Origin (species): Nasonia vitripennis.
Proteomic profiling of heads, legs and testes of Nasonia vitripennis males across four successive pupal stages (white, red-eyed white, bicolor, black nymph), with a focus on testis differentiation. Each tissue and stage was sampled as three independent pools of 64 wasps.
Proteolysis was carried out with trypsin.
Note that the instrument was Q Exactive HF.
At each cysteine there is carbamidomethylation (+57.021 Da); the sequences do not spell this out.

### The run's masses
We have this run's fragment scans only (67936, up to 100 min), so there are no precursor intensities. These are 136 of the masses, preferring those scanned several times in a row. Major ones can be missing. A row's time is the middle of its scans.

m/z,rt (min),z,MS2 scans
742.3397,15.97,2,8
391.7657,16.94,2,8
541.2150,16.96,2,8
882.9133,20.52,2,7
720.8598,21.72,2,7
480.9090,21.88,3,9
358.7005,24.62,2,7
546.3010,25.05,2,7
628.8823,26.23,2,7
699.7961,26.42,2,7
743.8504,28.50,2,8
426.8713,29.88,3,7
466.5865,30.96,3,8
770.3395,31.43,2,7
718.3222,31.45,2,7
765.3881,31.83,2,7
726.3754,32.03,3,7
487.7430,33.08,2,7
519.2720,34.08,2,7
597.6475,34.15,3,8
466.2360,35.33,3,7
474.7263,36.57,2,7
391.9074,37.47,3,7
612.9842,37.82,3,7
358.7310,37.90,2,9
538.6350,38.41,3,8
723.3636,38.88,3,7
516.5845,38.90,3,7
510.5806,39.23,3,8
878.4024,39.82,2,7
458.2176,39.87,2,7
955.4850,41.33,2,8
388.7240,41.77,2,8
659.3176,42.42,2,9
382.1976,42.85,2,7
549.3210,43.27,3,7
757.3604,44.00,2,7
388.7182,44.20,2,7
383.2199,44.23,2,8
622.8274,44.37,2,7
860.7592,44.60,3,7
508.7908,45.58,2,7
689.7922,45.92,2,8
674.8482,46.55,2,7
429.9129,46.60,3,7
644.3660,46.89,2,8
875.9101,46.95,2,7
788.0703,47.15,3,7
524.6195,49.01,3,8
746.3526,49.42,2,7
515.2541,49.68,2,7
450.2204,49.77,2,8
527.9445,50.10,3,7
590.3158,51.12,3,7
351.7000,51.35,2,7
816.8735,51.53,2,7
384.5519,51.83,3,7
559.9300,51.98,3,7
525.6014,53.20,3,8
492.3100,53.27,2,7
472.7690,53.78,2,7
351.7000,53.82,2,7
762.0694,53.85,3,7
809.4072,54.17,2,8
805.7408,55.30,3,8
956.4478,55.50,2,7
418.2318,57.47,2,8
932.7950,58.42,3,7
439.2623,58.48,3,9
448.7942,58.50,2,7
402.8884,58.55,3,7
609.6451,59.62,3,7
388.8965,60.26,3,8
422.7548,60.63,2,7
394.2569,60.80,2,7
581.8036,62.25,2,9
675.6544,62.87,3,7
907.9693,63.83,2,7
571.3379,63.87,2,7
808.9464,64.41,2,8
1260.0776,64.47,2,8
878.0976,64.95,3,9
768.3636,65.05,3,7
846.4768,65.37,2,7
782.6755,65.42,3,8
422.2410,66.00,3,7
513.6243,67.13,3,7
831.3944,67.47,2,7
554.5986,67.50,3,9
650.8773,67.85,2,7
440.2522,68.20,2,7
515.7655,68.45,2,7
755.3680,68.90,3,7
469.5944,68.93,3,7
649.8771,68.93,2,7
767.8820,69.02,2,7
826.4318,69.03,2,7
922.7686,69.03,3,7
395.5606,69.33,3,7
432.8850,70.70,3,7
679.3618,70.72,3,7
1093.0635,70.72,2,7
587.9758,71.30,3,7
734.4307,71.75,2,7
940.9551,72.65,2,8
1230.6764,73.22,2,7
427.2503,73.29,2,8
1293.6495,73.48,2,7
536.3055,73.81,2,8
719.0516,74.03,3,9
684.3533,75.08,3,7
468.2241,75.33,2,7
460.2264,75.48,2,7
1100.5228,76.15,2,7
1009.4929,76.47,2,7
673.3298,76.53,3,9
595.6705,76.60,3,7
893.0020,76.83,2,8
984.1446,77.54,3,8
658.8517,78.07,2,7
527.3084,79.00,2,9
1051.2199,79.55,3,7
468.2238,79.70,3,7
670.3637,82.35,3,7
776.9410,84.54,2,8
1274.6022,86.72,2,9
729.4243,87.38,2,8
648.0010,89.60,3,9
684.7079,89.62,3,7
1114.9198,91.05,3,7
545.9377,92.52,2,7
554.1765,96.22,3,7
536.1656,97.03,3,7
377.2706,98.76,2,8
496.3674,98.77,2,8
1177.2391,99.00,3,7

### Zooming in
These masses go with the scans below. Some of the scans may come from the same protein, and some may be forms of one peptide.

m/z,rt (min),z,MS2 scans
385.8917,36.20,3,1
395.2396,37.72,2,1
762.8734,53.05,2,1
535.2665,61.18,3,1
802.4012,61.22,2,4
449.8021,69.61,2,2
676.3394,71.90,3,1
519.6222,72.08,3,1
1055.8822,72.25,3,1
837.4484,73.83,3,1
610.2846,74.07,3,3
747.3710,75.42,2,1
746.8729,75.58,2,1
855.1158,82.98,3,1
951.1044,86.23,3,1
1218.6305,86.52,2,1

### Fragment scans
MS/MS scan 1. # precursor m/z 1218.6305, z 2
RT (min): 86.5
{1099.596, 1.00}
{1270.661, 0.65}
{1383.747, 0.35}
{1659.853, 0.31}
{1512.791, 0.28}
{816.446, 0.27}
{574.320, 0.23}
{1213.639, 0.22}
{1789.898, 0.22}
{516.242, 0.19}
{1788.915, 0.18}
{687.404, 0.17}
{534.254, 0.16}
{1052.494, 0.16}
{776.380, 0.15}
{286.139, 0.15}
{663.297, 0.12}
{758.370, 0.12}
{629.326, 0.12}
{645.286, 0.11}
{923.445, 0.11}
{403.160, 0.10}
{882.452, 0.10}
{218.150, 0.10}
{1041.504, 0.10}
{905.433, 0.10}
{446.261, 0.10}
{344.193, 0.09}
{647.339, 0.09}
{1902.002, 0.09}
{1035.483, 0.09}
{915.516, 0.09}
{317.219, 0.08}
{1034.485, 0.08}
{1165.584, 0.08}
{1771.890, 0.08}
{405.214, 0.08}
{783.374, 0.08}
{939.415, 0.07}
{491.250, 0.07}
Interpreted peaks: 218.150: y2 +AK, 317.219: y3 +V, 446.261: y4 +E, 574.320: y5 +Q, 687.404: y6 +I, 816.446: y7 +E, 915.516: y8 +V, 1099.596: y10 +PS, 1213.639: y11 +N, 1270.661: y12 +G, 1383.747: y13 +L, 1512.791: y14 +E, 1659.853: y15 +F, 1788.915: y16 +E, 1902.002: y17 +L, 286.139: b3 +LGD, 534.254: b5 +FT, 647.339: b6 +L, 776.380: b7 +E, 923.445: b8 +F, 1052.494: b9 +E, 1165.584: b10 +L, 1771.890: y16-NH3, 516.242: b5-H2O, 629.326: b6-H2O, 758.370: b7-H2O, 905.433: b8-H2O, 1034.485: b9-H2O, 491.250: FTLE internal, 1035.483: b9-H2O iso1
ID: LGDFTLEFELGNPSVEIQEVAK picked at isotope +1
Confidence: near certain

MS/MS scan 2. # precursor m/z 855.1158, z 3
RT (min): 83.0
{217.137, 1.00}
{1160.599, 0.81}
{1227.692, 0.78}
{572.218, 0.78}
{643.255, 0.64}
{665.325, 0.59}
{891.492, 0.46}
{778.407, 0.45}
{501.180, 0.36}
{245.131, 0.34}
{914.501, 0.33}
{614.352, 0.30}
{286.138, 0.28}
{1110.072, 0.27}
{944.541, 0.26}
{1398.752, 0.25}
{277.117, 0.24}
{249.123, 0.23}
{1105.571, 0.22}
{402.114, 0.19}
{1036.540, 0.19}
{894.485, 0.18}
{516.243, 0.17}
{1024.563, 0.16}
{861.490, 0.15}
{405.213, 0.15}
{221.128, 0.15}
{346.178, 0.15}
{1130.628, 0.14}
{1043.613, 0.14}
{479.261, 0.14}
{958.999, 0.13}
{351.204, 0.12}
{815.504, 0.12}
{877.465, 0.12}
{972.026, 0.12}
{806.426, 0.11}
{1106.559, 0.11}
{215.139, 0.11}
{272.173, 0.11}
Interpreted peaks: 815.504: y7, 944.541: y8 +E, 1043.613: y9 +V, 1130.628: y10 +S, 1227.692: y11 +P, 614.352: y11^2, 1398.752: y13 +GN, 894.485: y16^2 +FEL, 958.999: y17^2 +E, 286.138: b3 +LGD, 516.243: b5-H2O
ID: LGDFTLEFELGNPSVEIQEVAKK
Confidence: very likely
Looks chimeric with: MITFEDVRIPEENVLIGEGAGFK (3+), giving 245.131: b2, 346.178: b3, 351.204: y3, 479.261: y5, 665.325: y7, 778.407: y8, 891.492: y9, 1105.571: b9

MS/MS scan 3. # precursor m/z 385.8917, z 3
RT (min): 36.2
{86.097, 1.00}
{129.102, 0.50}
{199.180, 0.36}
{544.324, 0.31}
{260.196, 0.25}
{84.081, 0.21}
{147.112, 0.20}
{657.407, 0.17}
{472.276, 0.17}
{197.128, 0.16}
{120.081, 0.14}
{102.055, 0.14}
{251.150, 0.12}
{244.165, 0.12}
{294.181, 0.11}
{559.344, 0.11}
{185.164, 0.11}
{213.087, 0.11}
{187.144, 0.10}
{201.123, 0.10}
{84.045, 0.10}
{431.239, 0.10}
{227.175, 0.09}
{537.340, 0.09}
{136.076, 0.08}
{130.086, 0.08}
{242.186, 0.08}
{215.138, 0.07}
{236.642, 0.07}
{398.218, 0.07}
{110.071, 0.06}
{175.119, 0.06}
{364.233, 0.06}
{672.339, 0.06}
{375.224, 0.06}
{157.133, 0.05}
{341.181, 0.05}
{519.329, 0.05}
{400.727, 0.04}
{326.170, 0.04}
Interpreted peaks: 147.112: y1 +K, 260.196: y2 +L, 375.224: y3 +D, 472.276: y4 +P, 236.642: y4^2, 400.727: y7^2 +KAE, 129.102: y1-H2O, 130.086: y1-NH3, 242.186: y2-H2O, 537.340: b5-H2O, 102.055: a1, 215.138: a2, 326.170: PDL internal, 84.045: imm. E-H2O, 84.081: imm. K-NH3, 86.097: imm. L/I
ID: ELLKAEPDLK
Confidence: near certain

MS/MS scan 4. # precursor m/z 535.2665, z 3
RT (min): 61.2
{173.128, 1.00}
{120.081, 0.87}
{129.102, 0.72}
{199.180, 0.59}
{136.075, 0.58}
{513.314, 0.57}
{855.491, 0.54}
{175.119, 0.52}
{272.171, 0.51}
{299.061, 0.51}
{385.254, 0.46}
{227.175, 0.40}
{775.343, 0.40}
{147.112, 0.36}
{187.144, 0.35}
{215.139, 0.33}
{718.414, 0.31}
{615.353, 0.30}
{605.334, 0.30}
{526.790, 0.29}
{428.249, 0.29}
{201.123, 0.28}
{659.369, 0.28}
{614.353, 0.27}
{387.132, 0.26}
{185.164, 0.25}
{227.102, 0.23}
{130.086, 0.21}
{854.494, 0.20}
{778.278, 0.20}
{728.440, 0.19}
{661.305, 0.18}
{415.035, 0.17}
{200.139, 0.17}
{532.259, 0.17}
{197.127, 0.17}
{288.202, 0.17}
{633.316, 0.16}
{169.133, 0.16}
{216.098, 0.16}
Interpreted peaks: 175.119: y1 +R, 272.171: y2 +P, 385.254: y3 +I, 513.314: y4 +Q, 201.123: b2 +SL, 173.128: a2, 387.132: PEC internal, 136.075: imm. Y
ID: SLPECYGGNLQIPR
Confidence: very likely
Looks chimeric with: FRGGNENILVEMVK (3+), giving 147.112: y1, 532.259: b5, 605.334: y5, 661.305: b6, 718.414: y6, 775.343: b7

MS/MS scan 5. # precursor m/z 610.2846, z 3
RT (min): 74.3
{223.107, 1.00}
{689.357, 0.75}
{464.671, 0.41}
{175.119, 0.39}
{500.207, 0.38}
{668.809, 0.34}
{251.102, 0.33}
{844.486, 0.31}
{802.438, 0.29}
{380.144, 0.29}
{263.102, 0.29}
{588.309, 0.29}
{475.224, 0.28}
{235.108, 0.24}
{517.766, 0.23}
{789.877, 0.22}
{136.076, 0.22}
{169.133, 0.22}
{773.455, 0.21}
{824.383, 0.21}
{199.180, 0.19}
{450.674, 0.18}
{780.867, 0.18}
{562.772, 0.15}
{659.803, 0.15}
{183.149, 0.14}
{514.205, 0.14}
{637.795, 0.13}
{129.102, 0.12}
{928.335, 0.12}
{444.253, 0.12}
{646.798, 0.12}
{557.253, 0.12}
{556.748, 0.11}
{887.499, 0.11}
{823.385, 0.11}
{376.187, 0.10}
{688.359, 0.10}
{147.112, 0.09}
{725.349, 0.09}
Interpreted peaks: no ion series assigned
ID: no peptide assigned

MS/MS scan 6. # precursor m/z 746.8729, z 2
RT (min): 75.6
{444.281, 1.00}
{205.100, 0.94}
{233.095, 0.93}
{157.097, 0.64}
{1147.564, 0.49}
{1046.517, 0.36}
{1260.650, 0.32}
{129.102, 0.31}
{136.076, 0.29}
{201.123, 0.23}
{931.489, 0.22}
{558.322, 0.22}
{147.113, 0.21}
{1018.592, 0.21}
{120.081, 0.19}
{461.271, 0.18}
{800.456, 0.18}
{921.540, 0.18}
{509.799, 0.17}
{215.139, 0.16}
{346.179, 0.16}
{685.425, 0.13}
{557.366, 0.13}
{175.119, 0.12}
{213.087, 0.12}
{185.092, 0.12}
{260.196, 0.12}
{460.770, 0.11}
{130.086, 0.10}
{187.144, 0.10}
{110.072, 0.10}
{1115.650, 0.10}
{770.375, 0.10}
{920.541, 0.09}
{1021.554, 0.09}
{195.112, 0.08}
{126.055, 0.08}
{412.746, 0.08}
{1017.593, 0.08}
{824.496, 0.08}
Interpreted peaks: 147.113: y1 +K, 260.196: y2 +I, 444.281: y4 +PS, 557.366: y5 +L, 685.425: y6 +Q, 800.456: y7 +D, 931.489: y8 +M, 1046.517: y9 +D, 1147.564: y10 +T, 1260.650: y11 +L, 233.095: b2 +TM, 346.179: b3 +L, 129.102: y1-H2O, 130.086: y1-NH3, 205.100: a2, 157.097: PS-CO internal, 185.092: PS internal, 187.144: LT-CO internal, 201.123: SI internal, 215.139: LT internal
ID: TMLTDMDQLPSIK
Confidence: near certain

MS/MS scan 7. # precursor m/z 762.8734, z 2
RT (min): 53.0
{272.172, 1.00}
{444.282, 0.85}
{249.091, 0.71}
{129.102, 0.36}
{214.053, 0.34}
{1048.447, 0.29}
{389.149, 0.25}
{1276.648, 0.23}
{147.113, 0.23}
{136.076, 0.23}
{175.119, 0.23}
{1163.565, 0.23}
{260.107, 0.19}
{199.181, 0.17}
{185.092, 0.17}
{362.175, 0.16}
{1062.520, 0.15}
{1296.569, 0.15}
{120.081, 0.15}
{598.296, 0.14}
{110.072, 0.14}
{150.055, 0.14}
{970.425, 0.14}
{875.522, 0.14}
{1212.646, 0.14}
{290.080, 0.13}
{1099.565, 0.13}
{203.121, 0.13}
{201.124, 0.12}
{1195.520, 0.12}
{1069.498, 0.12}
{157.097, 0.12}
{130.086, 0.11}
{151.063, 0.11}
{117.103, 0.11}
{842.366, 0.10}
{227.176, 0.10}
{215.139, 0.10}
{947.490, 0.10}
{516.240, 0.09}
Interpreted peaks: 147.113: y1 +K, 444.282: y4 +PSI, 947.490: y8, 1062.520: y9 +D, 1163.565: y10 +T, 1276.648: y11 +L, 249.091: b2 +TM[Oxidation], 362.175: b3 +L, 129.102: y1-H2O, 130.086: y1-NH3, 1099.565: y10-CH4SO, 1212.646: y11-CH4SO, 185.092: b2-CH4SO
ID: TM[Oxidation]LTDM[Oxidation]DQLPSIK
Confidence: very likely

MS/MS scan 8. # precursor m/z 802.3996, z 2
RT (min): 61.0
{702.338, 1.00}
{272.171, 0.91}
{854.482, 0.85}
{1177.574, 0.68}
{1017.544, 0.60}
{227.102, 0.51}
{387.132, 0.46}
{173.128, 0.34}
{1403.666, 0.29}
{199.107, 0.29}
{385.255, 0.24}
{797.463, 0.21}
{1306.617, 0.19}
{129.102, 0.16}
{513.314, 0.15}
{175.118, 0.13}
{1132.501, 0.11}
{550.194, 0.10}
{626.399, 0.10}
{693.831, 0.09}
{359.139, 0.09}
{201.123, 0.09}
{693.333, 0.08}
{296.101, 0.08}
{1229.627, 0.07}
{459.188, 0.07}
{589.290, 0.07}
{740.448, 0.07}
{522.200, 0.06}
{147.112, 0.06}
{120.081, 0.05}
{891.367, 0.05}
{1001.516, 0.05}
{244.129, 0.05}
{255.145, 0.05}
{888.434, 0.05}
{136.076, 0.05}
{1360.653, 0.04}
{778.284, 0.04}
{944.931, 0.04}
The same neutral mass as scan 4, in a different charge state and at about the same time. The peaks in common include scan 4's b2, y1, y2, y3 and y4.
Interpreted peaks: 175.118: y1 +R, 272.171: y2 +P, 385.255: y3 +I, 513.314: y4 +Q, 626.399: y5 +L, 797.463: y7 +GN, 854.482: y8 +G, 1017.544: y9 +Y, 1177.574: y10 +C, 589.290: y10^2, 1306.617: y11 +E, 1403.666: y12 +P, 702.338: y12^2, 201.123: b2 +SL, 255.145: y2-NH3, 693.333: y12-H2O^2, 693.831: y12-NH3^2, 173.128: a2, 199.107: PE-CO internal, 227.102: PE internal, 387.132: PEC internal, 550.194: PECY internal, 136.076: imm. Y
ID: SLPECYGGNLQIPR
Confidence: near certain

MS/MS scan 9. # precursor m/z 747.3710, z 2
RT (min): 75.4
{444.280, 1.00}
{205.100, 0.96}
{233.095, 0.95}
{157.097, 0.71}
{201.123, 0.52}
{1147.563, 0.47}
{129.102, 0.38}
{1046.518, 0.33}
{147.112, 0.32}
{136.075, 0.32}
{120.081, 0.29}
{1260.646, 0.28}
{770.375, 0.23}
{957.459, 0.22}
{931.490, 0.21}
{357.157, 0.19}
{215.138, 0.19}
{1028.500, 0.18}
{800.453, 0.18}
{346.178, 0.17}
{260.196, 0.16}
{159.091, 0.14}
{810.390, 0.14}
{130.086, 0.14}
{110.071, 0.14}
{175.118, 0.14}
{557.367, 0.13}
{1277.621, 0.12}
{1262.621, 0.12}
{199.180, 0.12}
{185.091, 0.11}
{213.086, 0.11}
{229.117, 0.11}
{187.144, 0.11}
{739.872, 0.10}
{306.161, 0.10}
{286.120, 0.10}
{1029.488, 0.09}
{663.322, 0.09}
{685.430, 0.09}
Interpreted peaks: 147.112: y1 +K, 260.196: y2 +I, 444.280: y4 +PS, 557.367: y5 +L, 800.453: y7 +DQ, 931.490: y8 +M, 1046.518: y9 +D, 1147.563: y10 +T, 1260.646: y11 +L, 233.095: b2 +TM, 346.178: b3 +L, 129.102: y1-H2O, 130.086: y1-NH3, 1028.500: y9-H2O, 1029.488: y9-NH3, 205.100: a2, 157.097: PS-CO internal, 185.091: PS internal, 187.144: LT-CO internal, 201.123: SI internal, 215.138: LT internal
ID: TMLTDMDQLPSIK picked at isotope +1
Confidence: near certain

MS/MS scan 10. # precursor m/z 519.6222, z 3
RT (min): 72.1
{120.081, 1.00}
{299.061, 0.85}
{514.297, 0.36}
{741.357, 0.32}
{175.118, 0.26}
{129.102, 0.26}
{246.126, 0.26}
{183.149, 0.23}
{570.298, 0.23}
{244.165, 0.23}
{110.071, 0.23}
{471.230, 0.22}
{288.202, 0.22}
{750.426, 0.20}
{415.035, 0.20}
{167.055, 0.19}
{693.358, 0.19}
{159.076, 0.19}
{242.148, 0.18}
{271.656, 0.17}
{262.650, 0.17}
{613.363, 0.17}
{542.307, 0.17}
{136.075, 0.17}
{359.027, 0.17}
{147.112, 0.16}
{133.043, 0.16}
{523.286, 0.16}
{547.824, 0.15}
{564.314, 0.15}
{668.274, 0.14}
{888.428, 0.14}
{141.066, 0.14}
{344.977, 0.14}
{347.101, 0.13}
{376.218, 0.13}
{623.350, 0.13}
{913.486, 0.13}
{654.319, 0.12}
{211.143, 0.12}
Interpreted peaks: 175.118: y1 +R, 288.202: y2 +I, 514.297: y4 +PE, 613.363: y5 +V, 750.426: y6 +H, 913.486: y7 +Y, 242.148: b2 +IQ, 110.071: imm. H, 120.081: imm. F, 136.075: imm. Y
ID: IQLAAFYHVPEIR
Confidence: very likely

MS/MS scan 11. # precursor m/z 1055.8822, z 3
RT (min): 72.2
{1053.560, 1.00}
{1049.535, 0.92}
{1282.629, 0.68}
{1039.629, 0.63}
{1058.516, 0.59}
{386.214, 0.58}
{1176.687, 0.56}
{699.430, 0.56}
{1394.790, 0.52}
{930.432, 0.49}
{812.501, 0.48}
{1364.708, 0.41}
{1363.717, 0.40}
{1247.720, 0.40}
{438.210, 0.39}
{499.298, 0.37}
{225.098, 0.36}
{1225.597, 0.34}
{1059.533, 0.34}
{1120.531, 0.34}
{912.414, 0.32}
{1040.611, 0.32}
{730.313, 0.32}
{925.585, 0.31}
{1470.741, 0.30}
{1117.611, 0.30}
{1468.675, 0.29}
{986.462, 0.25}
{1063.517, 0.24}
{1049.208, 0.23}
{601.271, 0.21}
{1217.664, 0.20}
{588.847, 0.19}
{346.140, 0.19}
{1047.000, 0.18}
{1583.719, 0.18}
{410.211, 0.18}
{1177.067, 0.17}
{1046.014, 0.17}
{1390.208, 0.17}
Interpreted peaks: 386.214: y3 +PNR, 499.298: y4 +L, 812.501: y7 +LTV, 925.585: y8 +I, 1039.629: y9 +N, 1176.687: y10 +H, 588.847: y10^2, 1247.720: y11 +A, 1394.790: y12 +F, 1053.560: y19^2, 1117.611: y20^2 +K, 1217.664: y22^2 +SL, 1363.717: y24^2 +YE, 225.098: b2 +HS, 438.210: b4 +NV, 601.271: b5 +Y, 730.313: b6 +E, 930.432: b8 +SL, 1058.516: b9 +K, 912.414: b8-H2O, 1225.597: b11-NH3, 1468.675: b13-NH3, 1049.208: parent-H2O^3, 1049.535: parent-NH3^3
ID: HSNVYESLKPSNEGNIFAHNILTVLPNR picked at isotope +2
Confidence: near certain

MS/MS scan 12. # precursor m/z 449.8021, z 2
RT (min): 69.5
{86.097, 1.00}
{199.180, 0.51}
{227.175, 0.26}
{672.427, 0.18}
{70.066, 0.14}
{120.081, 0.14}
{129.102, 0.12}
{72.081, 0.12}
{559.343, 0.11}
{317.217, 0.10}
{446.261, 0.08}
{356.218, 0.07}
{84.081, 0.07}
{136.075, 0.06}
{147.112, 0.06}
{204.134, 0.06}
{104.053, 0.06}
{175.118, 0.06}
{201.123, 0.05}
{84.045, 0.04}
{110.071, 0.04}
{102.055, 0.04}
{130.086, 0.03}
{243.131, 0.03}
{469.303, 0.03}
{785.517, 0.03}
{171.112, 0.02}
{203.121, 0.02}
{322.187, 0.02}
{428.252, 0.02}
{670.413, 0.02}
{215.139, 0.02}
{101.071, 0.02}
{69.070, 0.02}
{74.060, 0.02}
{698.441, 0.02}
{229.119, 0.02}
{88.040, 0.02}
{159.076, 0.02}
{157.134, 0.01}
Interpreted peaks: 147.112: y1 +K, 204.134: y2 +G, 317.217: y3 +L, 446.261: y4 +E, 559.343: y5 +I, 672.427: y6 +I, 785.517: y7 +L, 227.175: b2 +IL, 129.102: y1-H2O, 130.086: y1-NH3, 428.252: y4-H2O, 199.180: a2, 171.112: LG internal, 215.139: IE-CO internal, 243.131: IE internal, 356.218: IIE internal, 469.303: LIIE internal, 84.045: imm. E-H2O, 84.081: imm. K-NH3, 86.097: imm. L/I, 102.055: imm. E
ID: ILIIELGK
Confidence: near certain

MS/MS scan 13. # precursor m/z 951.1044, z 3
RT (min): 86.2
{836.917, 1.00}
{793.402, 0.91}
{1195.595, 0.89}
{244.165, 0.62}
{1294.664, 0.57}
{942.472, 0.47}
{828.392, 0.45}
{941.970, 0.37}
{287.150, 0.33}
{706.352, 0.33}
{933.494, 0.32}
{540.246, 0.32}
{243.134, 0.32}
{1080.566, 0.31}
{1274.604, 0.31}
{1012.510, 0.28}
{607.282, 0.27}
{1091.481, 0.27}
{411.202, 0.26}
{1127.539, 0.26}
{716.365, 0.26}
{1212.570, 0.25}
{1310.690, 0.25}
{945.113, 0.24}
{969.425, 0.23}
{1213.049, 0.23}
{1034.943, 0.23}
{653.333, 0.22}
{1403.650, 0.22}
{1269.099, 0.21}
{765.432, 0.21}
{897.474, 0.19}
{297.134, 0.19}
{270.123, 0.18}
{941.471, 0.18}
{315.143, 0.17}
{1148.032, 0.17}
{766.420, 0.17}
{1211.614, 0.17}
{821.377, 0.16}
Interpreted peaks: 244.165: y2 +PK, 828.392: y7, 941.471: y8 +I, 1012.510: y9 +A, 1127.539: y10 +D, 1274.604: y11 +F, 1403.650: y12 +E, 969.425: y16^2, 1034.943: y17^2 +M, 1091.481: y18^2 +L, 1148.032: y19^2 +L, 1269.099: y21^2 +LE, 315.143: b2 +QW, 297.134: b2-H2O, 411.202: b3-NH3, 540.246: b4-NH3, 653.333: b5-NH3, 765.432: b6-H2O, 766.420: b6-NH3, 287.150: a2, 945.113: parent-H2O^3, 243.134: LE internal
ID: QWLELLMMCDKEFDAINSYGYPK
Confidence: very likely

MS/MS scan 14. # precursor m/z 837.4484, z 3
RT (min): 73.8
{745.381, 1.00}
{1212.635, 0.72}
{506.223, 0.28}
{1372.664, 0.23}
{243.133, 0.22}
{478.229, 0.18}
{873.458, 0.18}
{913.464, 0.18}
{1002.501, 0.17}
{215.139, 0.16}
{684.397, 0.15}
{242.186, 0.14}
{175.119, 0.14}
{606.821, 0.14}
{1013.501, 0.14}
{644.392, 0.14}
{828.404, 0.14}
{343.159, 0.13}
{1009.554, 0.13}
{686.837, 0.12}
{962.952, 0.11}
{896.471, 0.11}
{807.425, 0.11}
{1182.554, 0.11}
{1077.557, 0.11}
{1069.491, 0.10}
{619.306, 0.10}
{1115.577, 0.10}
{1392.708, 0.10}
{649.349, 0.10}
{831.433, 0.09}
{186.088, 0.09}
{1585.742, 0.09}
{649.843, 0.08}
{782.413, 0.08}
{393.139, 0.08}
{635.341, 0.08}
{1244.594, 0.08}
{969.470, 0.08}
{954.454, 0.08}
Interpreted peaks: 175.119: y1 +R, 644.392: y5, 873.458: y7 +ND, 1002.501: y8 +E, 1115.577: y9 +L, 1212.635: y10 +P, 606.821: y10^2, 1372.664: y11 +C, 686.837: y11^2, 807.425: y13^2 +LK, 913.464: y15^2 +PD, 1013.501: y17^2 +AE, 1077.557: y18^2 +K, 243.133: b2 +EL, 684.397: b6, 896.471: b8 +PD, 1009.554: b9 +L, 649.349: b11^2 +KC, 969.470: y16-NH3^2, 215.139: a2, 831.433: parent-NH3^3, 242.186: LK internal
ID: ELLKAEPDLKCPLENDAWLVR picked at isotope +1
Confidence: near certain

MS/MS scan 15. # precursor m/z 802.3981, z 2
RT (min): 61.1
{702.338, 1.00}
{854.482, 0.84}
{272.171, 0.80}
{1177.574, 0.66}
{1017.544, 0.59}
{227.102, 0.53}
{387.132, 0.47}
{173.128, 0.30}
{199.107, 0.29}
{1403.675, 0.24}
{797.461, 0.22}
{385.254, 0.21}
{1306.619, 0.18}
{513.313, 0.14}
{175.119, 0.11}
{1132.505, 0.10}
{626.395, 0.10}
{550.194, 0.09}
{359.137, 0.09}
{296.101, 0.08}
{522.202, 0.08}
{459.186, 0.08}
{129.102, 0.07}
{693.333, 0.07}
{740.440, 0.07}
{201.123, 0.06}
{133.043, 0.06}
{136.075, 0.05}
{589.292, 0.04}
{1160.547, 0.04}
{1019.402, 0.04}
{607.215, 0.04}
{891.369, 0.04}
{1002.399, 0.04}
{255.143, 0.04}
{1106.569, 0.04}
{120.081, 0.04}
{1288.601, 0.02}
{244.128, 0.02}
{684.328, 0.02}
Same precursor as scan 8 and at about the same time. Shared peaks include that scan's y7, y8, y9, y10, y10^2, y11, y12 and y12^2.
Interpreted peaks: 175.119: y1 +R, 272.171: y2 +P, 385.254: y3 +I, 513.313: y4 +Q, 626.395: y5 +L, 740.440: y6 +N, 797.461: y7 +G, 854.482: y8 +G, 1017.544: y9 +Y, 1177.574: y10 +C, 589.292: y10^2, 1306.619: y11 +E, 1403.675: y12 +P, 702.338: y12^2, 201.123: b2 +SL, 255.143: y2-NH3, 1160.547: y10-NH3, 1288.601: y11-H2O, 693.333: y12-H2O^2, 173.128: a2, 199.107: PE-CO internal, 227.102: PE internal, 387.132: PEC internal, 550.194: PECY internal, 607.215: PECYG internal, 133.043: imm. C(cam), 136.075: imm. Y
ID: SLPECYGGNLQIPR
Confidence: near certain

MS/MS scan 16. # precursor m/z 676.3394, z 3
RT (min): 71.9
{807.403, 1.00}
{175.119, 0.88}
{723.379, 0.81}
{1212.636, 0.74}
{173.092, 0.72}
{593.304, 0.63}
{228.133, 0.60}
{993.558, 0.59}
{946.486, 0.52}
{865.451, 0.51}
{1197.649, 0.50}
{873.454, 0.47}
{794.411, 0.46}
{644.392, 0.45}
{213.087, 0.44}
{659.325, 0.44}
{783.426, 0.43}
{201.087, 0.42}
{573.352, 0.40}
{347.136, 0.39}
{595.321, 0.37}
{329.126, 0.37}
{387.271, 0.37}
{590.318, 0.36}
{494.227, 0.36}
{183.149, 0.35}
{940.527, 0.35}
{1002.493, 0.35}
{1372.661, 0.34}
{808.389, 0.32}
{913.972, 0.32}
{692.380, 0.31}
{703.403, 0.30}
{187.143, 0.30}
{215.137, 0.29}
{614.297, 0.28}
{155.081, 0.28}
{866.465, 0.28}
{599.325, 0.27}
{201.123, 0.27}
Interpreted peaks: 175.119: y1 +R, 387.271: y3 +LV, 573.352: y4 +W, 644.392: y5 +A, 873.454: y7 +ND, 1002.493: y8 +E, 1212.636: y10 +PL, 1372.661: y11 +C, 201.087: b2 +AE, 173.092: a2, 614.297: PDLKC internal
ID: AEPDLKCPLENDAWLVR picked at isotope +1
Confidence: near certain

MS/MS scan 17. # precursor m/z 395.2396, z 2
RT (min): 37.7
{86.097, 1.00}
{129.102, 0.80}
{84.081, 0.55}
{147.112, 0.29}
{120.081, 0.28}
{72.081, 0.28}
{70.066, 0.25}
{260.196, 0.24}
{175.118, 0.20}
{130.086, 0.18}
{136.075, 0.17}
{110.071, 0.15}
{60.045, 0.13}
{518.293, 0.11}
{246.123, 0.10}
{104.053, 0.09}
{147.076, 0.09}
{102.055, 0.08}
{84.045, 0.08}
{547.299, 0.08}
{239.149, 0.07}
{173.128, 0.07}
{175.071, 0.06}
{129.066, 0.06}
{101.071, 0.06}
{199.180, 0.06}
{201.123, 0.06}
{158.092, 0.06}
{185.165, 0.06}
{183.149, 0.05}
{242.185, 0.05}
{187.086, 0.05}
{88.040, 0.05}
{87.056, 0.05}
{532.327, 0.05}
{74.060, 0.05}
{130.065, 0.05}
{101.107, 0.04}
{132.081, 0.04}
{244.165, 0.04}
Interpreted peaks: 147.112: y1 +K, 260.196: y2 +L, 175.071: b2 +SS, 129.102: y1-H2O, 130.086: y1-NH3, 242.185: y2-H2O, 60.045: a1, 147.076: a2, 84.045: imm. E-H2O, 84.081: imm. K-NH3, 86.097: imm. L/I, 101.107: imm. K, 102.055: imm. E
ID: SSELLLK
Confidence: very likely

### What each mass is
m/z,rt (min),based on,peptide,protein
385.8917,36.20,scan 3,ELLKAEPDLK,CRAL-TRIO domain-containing protein (A0A7M7GDK3)
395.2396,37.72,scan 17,SSELLLK,Dynactin subunit 4 (A0A7M6UPV5)
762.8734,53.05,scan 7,TM[Oxidation]LTDM[Oxidation]DQLPSIK,CRAL-TRIO domain-containing protein (A0A7M7GDK3)
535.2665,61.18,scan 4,SLPECYGGNLQIPR,CRAL-TRIO domain-containing protein (A0A7M7GDK3)
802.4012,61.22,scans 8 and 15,SLPECYGGNLQIPR,CRAL-TRIO domain-containing protein (A0A7M7GDK3)
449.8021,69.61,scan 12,ILIIELGK,CRAL-TRIO domain-containing protein (A0A7M7GDK3)
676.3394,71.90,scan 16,AEPDLKCPLENDAWLVR picked at isotope +1,CRAL-TRIO domain-containing protein (A0A7M7GDK3)
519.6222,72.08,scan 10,IQLAAFYHVPEIR,Dynactin subunit 4 (A0A7M6UPV5)
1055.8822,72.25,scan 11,HSNVYESLKPSNEGNIFAHNILTVLPNR picked at isotope +2,CRAL-TRIO domain-containing protein (A0A7M7GDK3)
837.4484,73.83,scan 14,ELLKAEPDLKCPLENDAWLVR picked at isotope +1,CRAL-TRIO domain-containing protein (A0A7M7GDK3)
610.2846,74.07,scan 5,unlabelled,-
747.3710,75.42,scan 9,TMLTDMDQLPSIK picked at isotope +1,CRAL-TRIO domain-containing protein (A0A7M7GDK3)
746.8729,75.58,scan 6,TMLTDMDQLPSIK,CRAL-TRIO domain-containing protein (A0A7M7GDK3)
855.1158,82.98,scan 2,LGDFTLEFELGNPSVEIQEVAKK,CRAL-TRIO domain-containing protein (A0A7M7GDK3)
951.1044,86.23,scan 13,QWLELLMMCDKEFDAINSYGYPK,CRAL-TRIO domain-containing protein (A0A7M7GDK3)
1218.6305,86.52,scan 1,LGDFTLEFELGNPSVEIQEVAK picked at isotope +1,CRAL-TRIO domain-containing protein (A0A7M7GDK3)

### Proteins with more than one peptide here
- Scans 1, 2, 3, 4, 6, 7, 8, 9, 11, 12, 13, 14, 15 and 16: 10 peptides of CRAL-TRIO domain-containing protein (100120907, A0A7M7GDK3). These scans cover residues 57-92, 110-130, 156-183, 190-197, 317-330 and 335-357 of its 358 residues.
- Scans 10 and 17: 2 peptides of Dynactin subunit 4 (100120208, A0A7M6UPV5). These scans cover residues 291-303 and 315-321 of its 499 residues.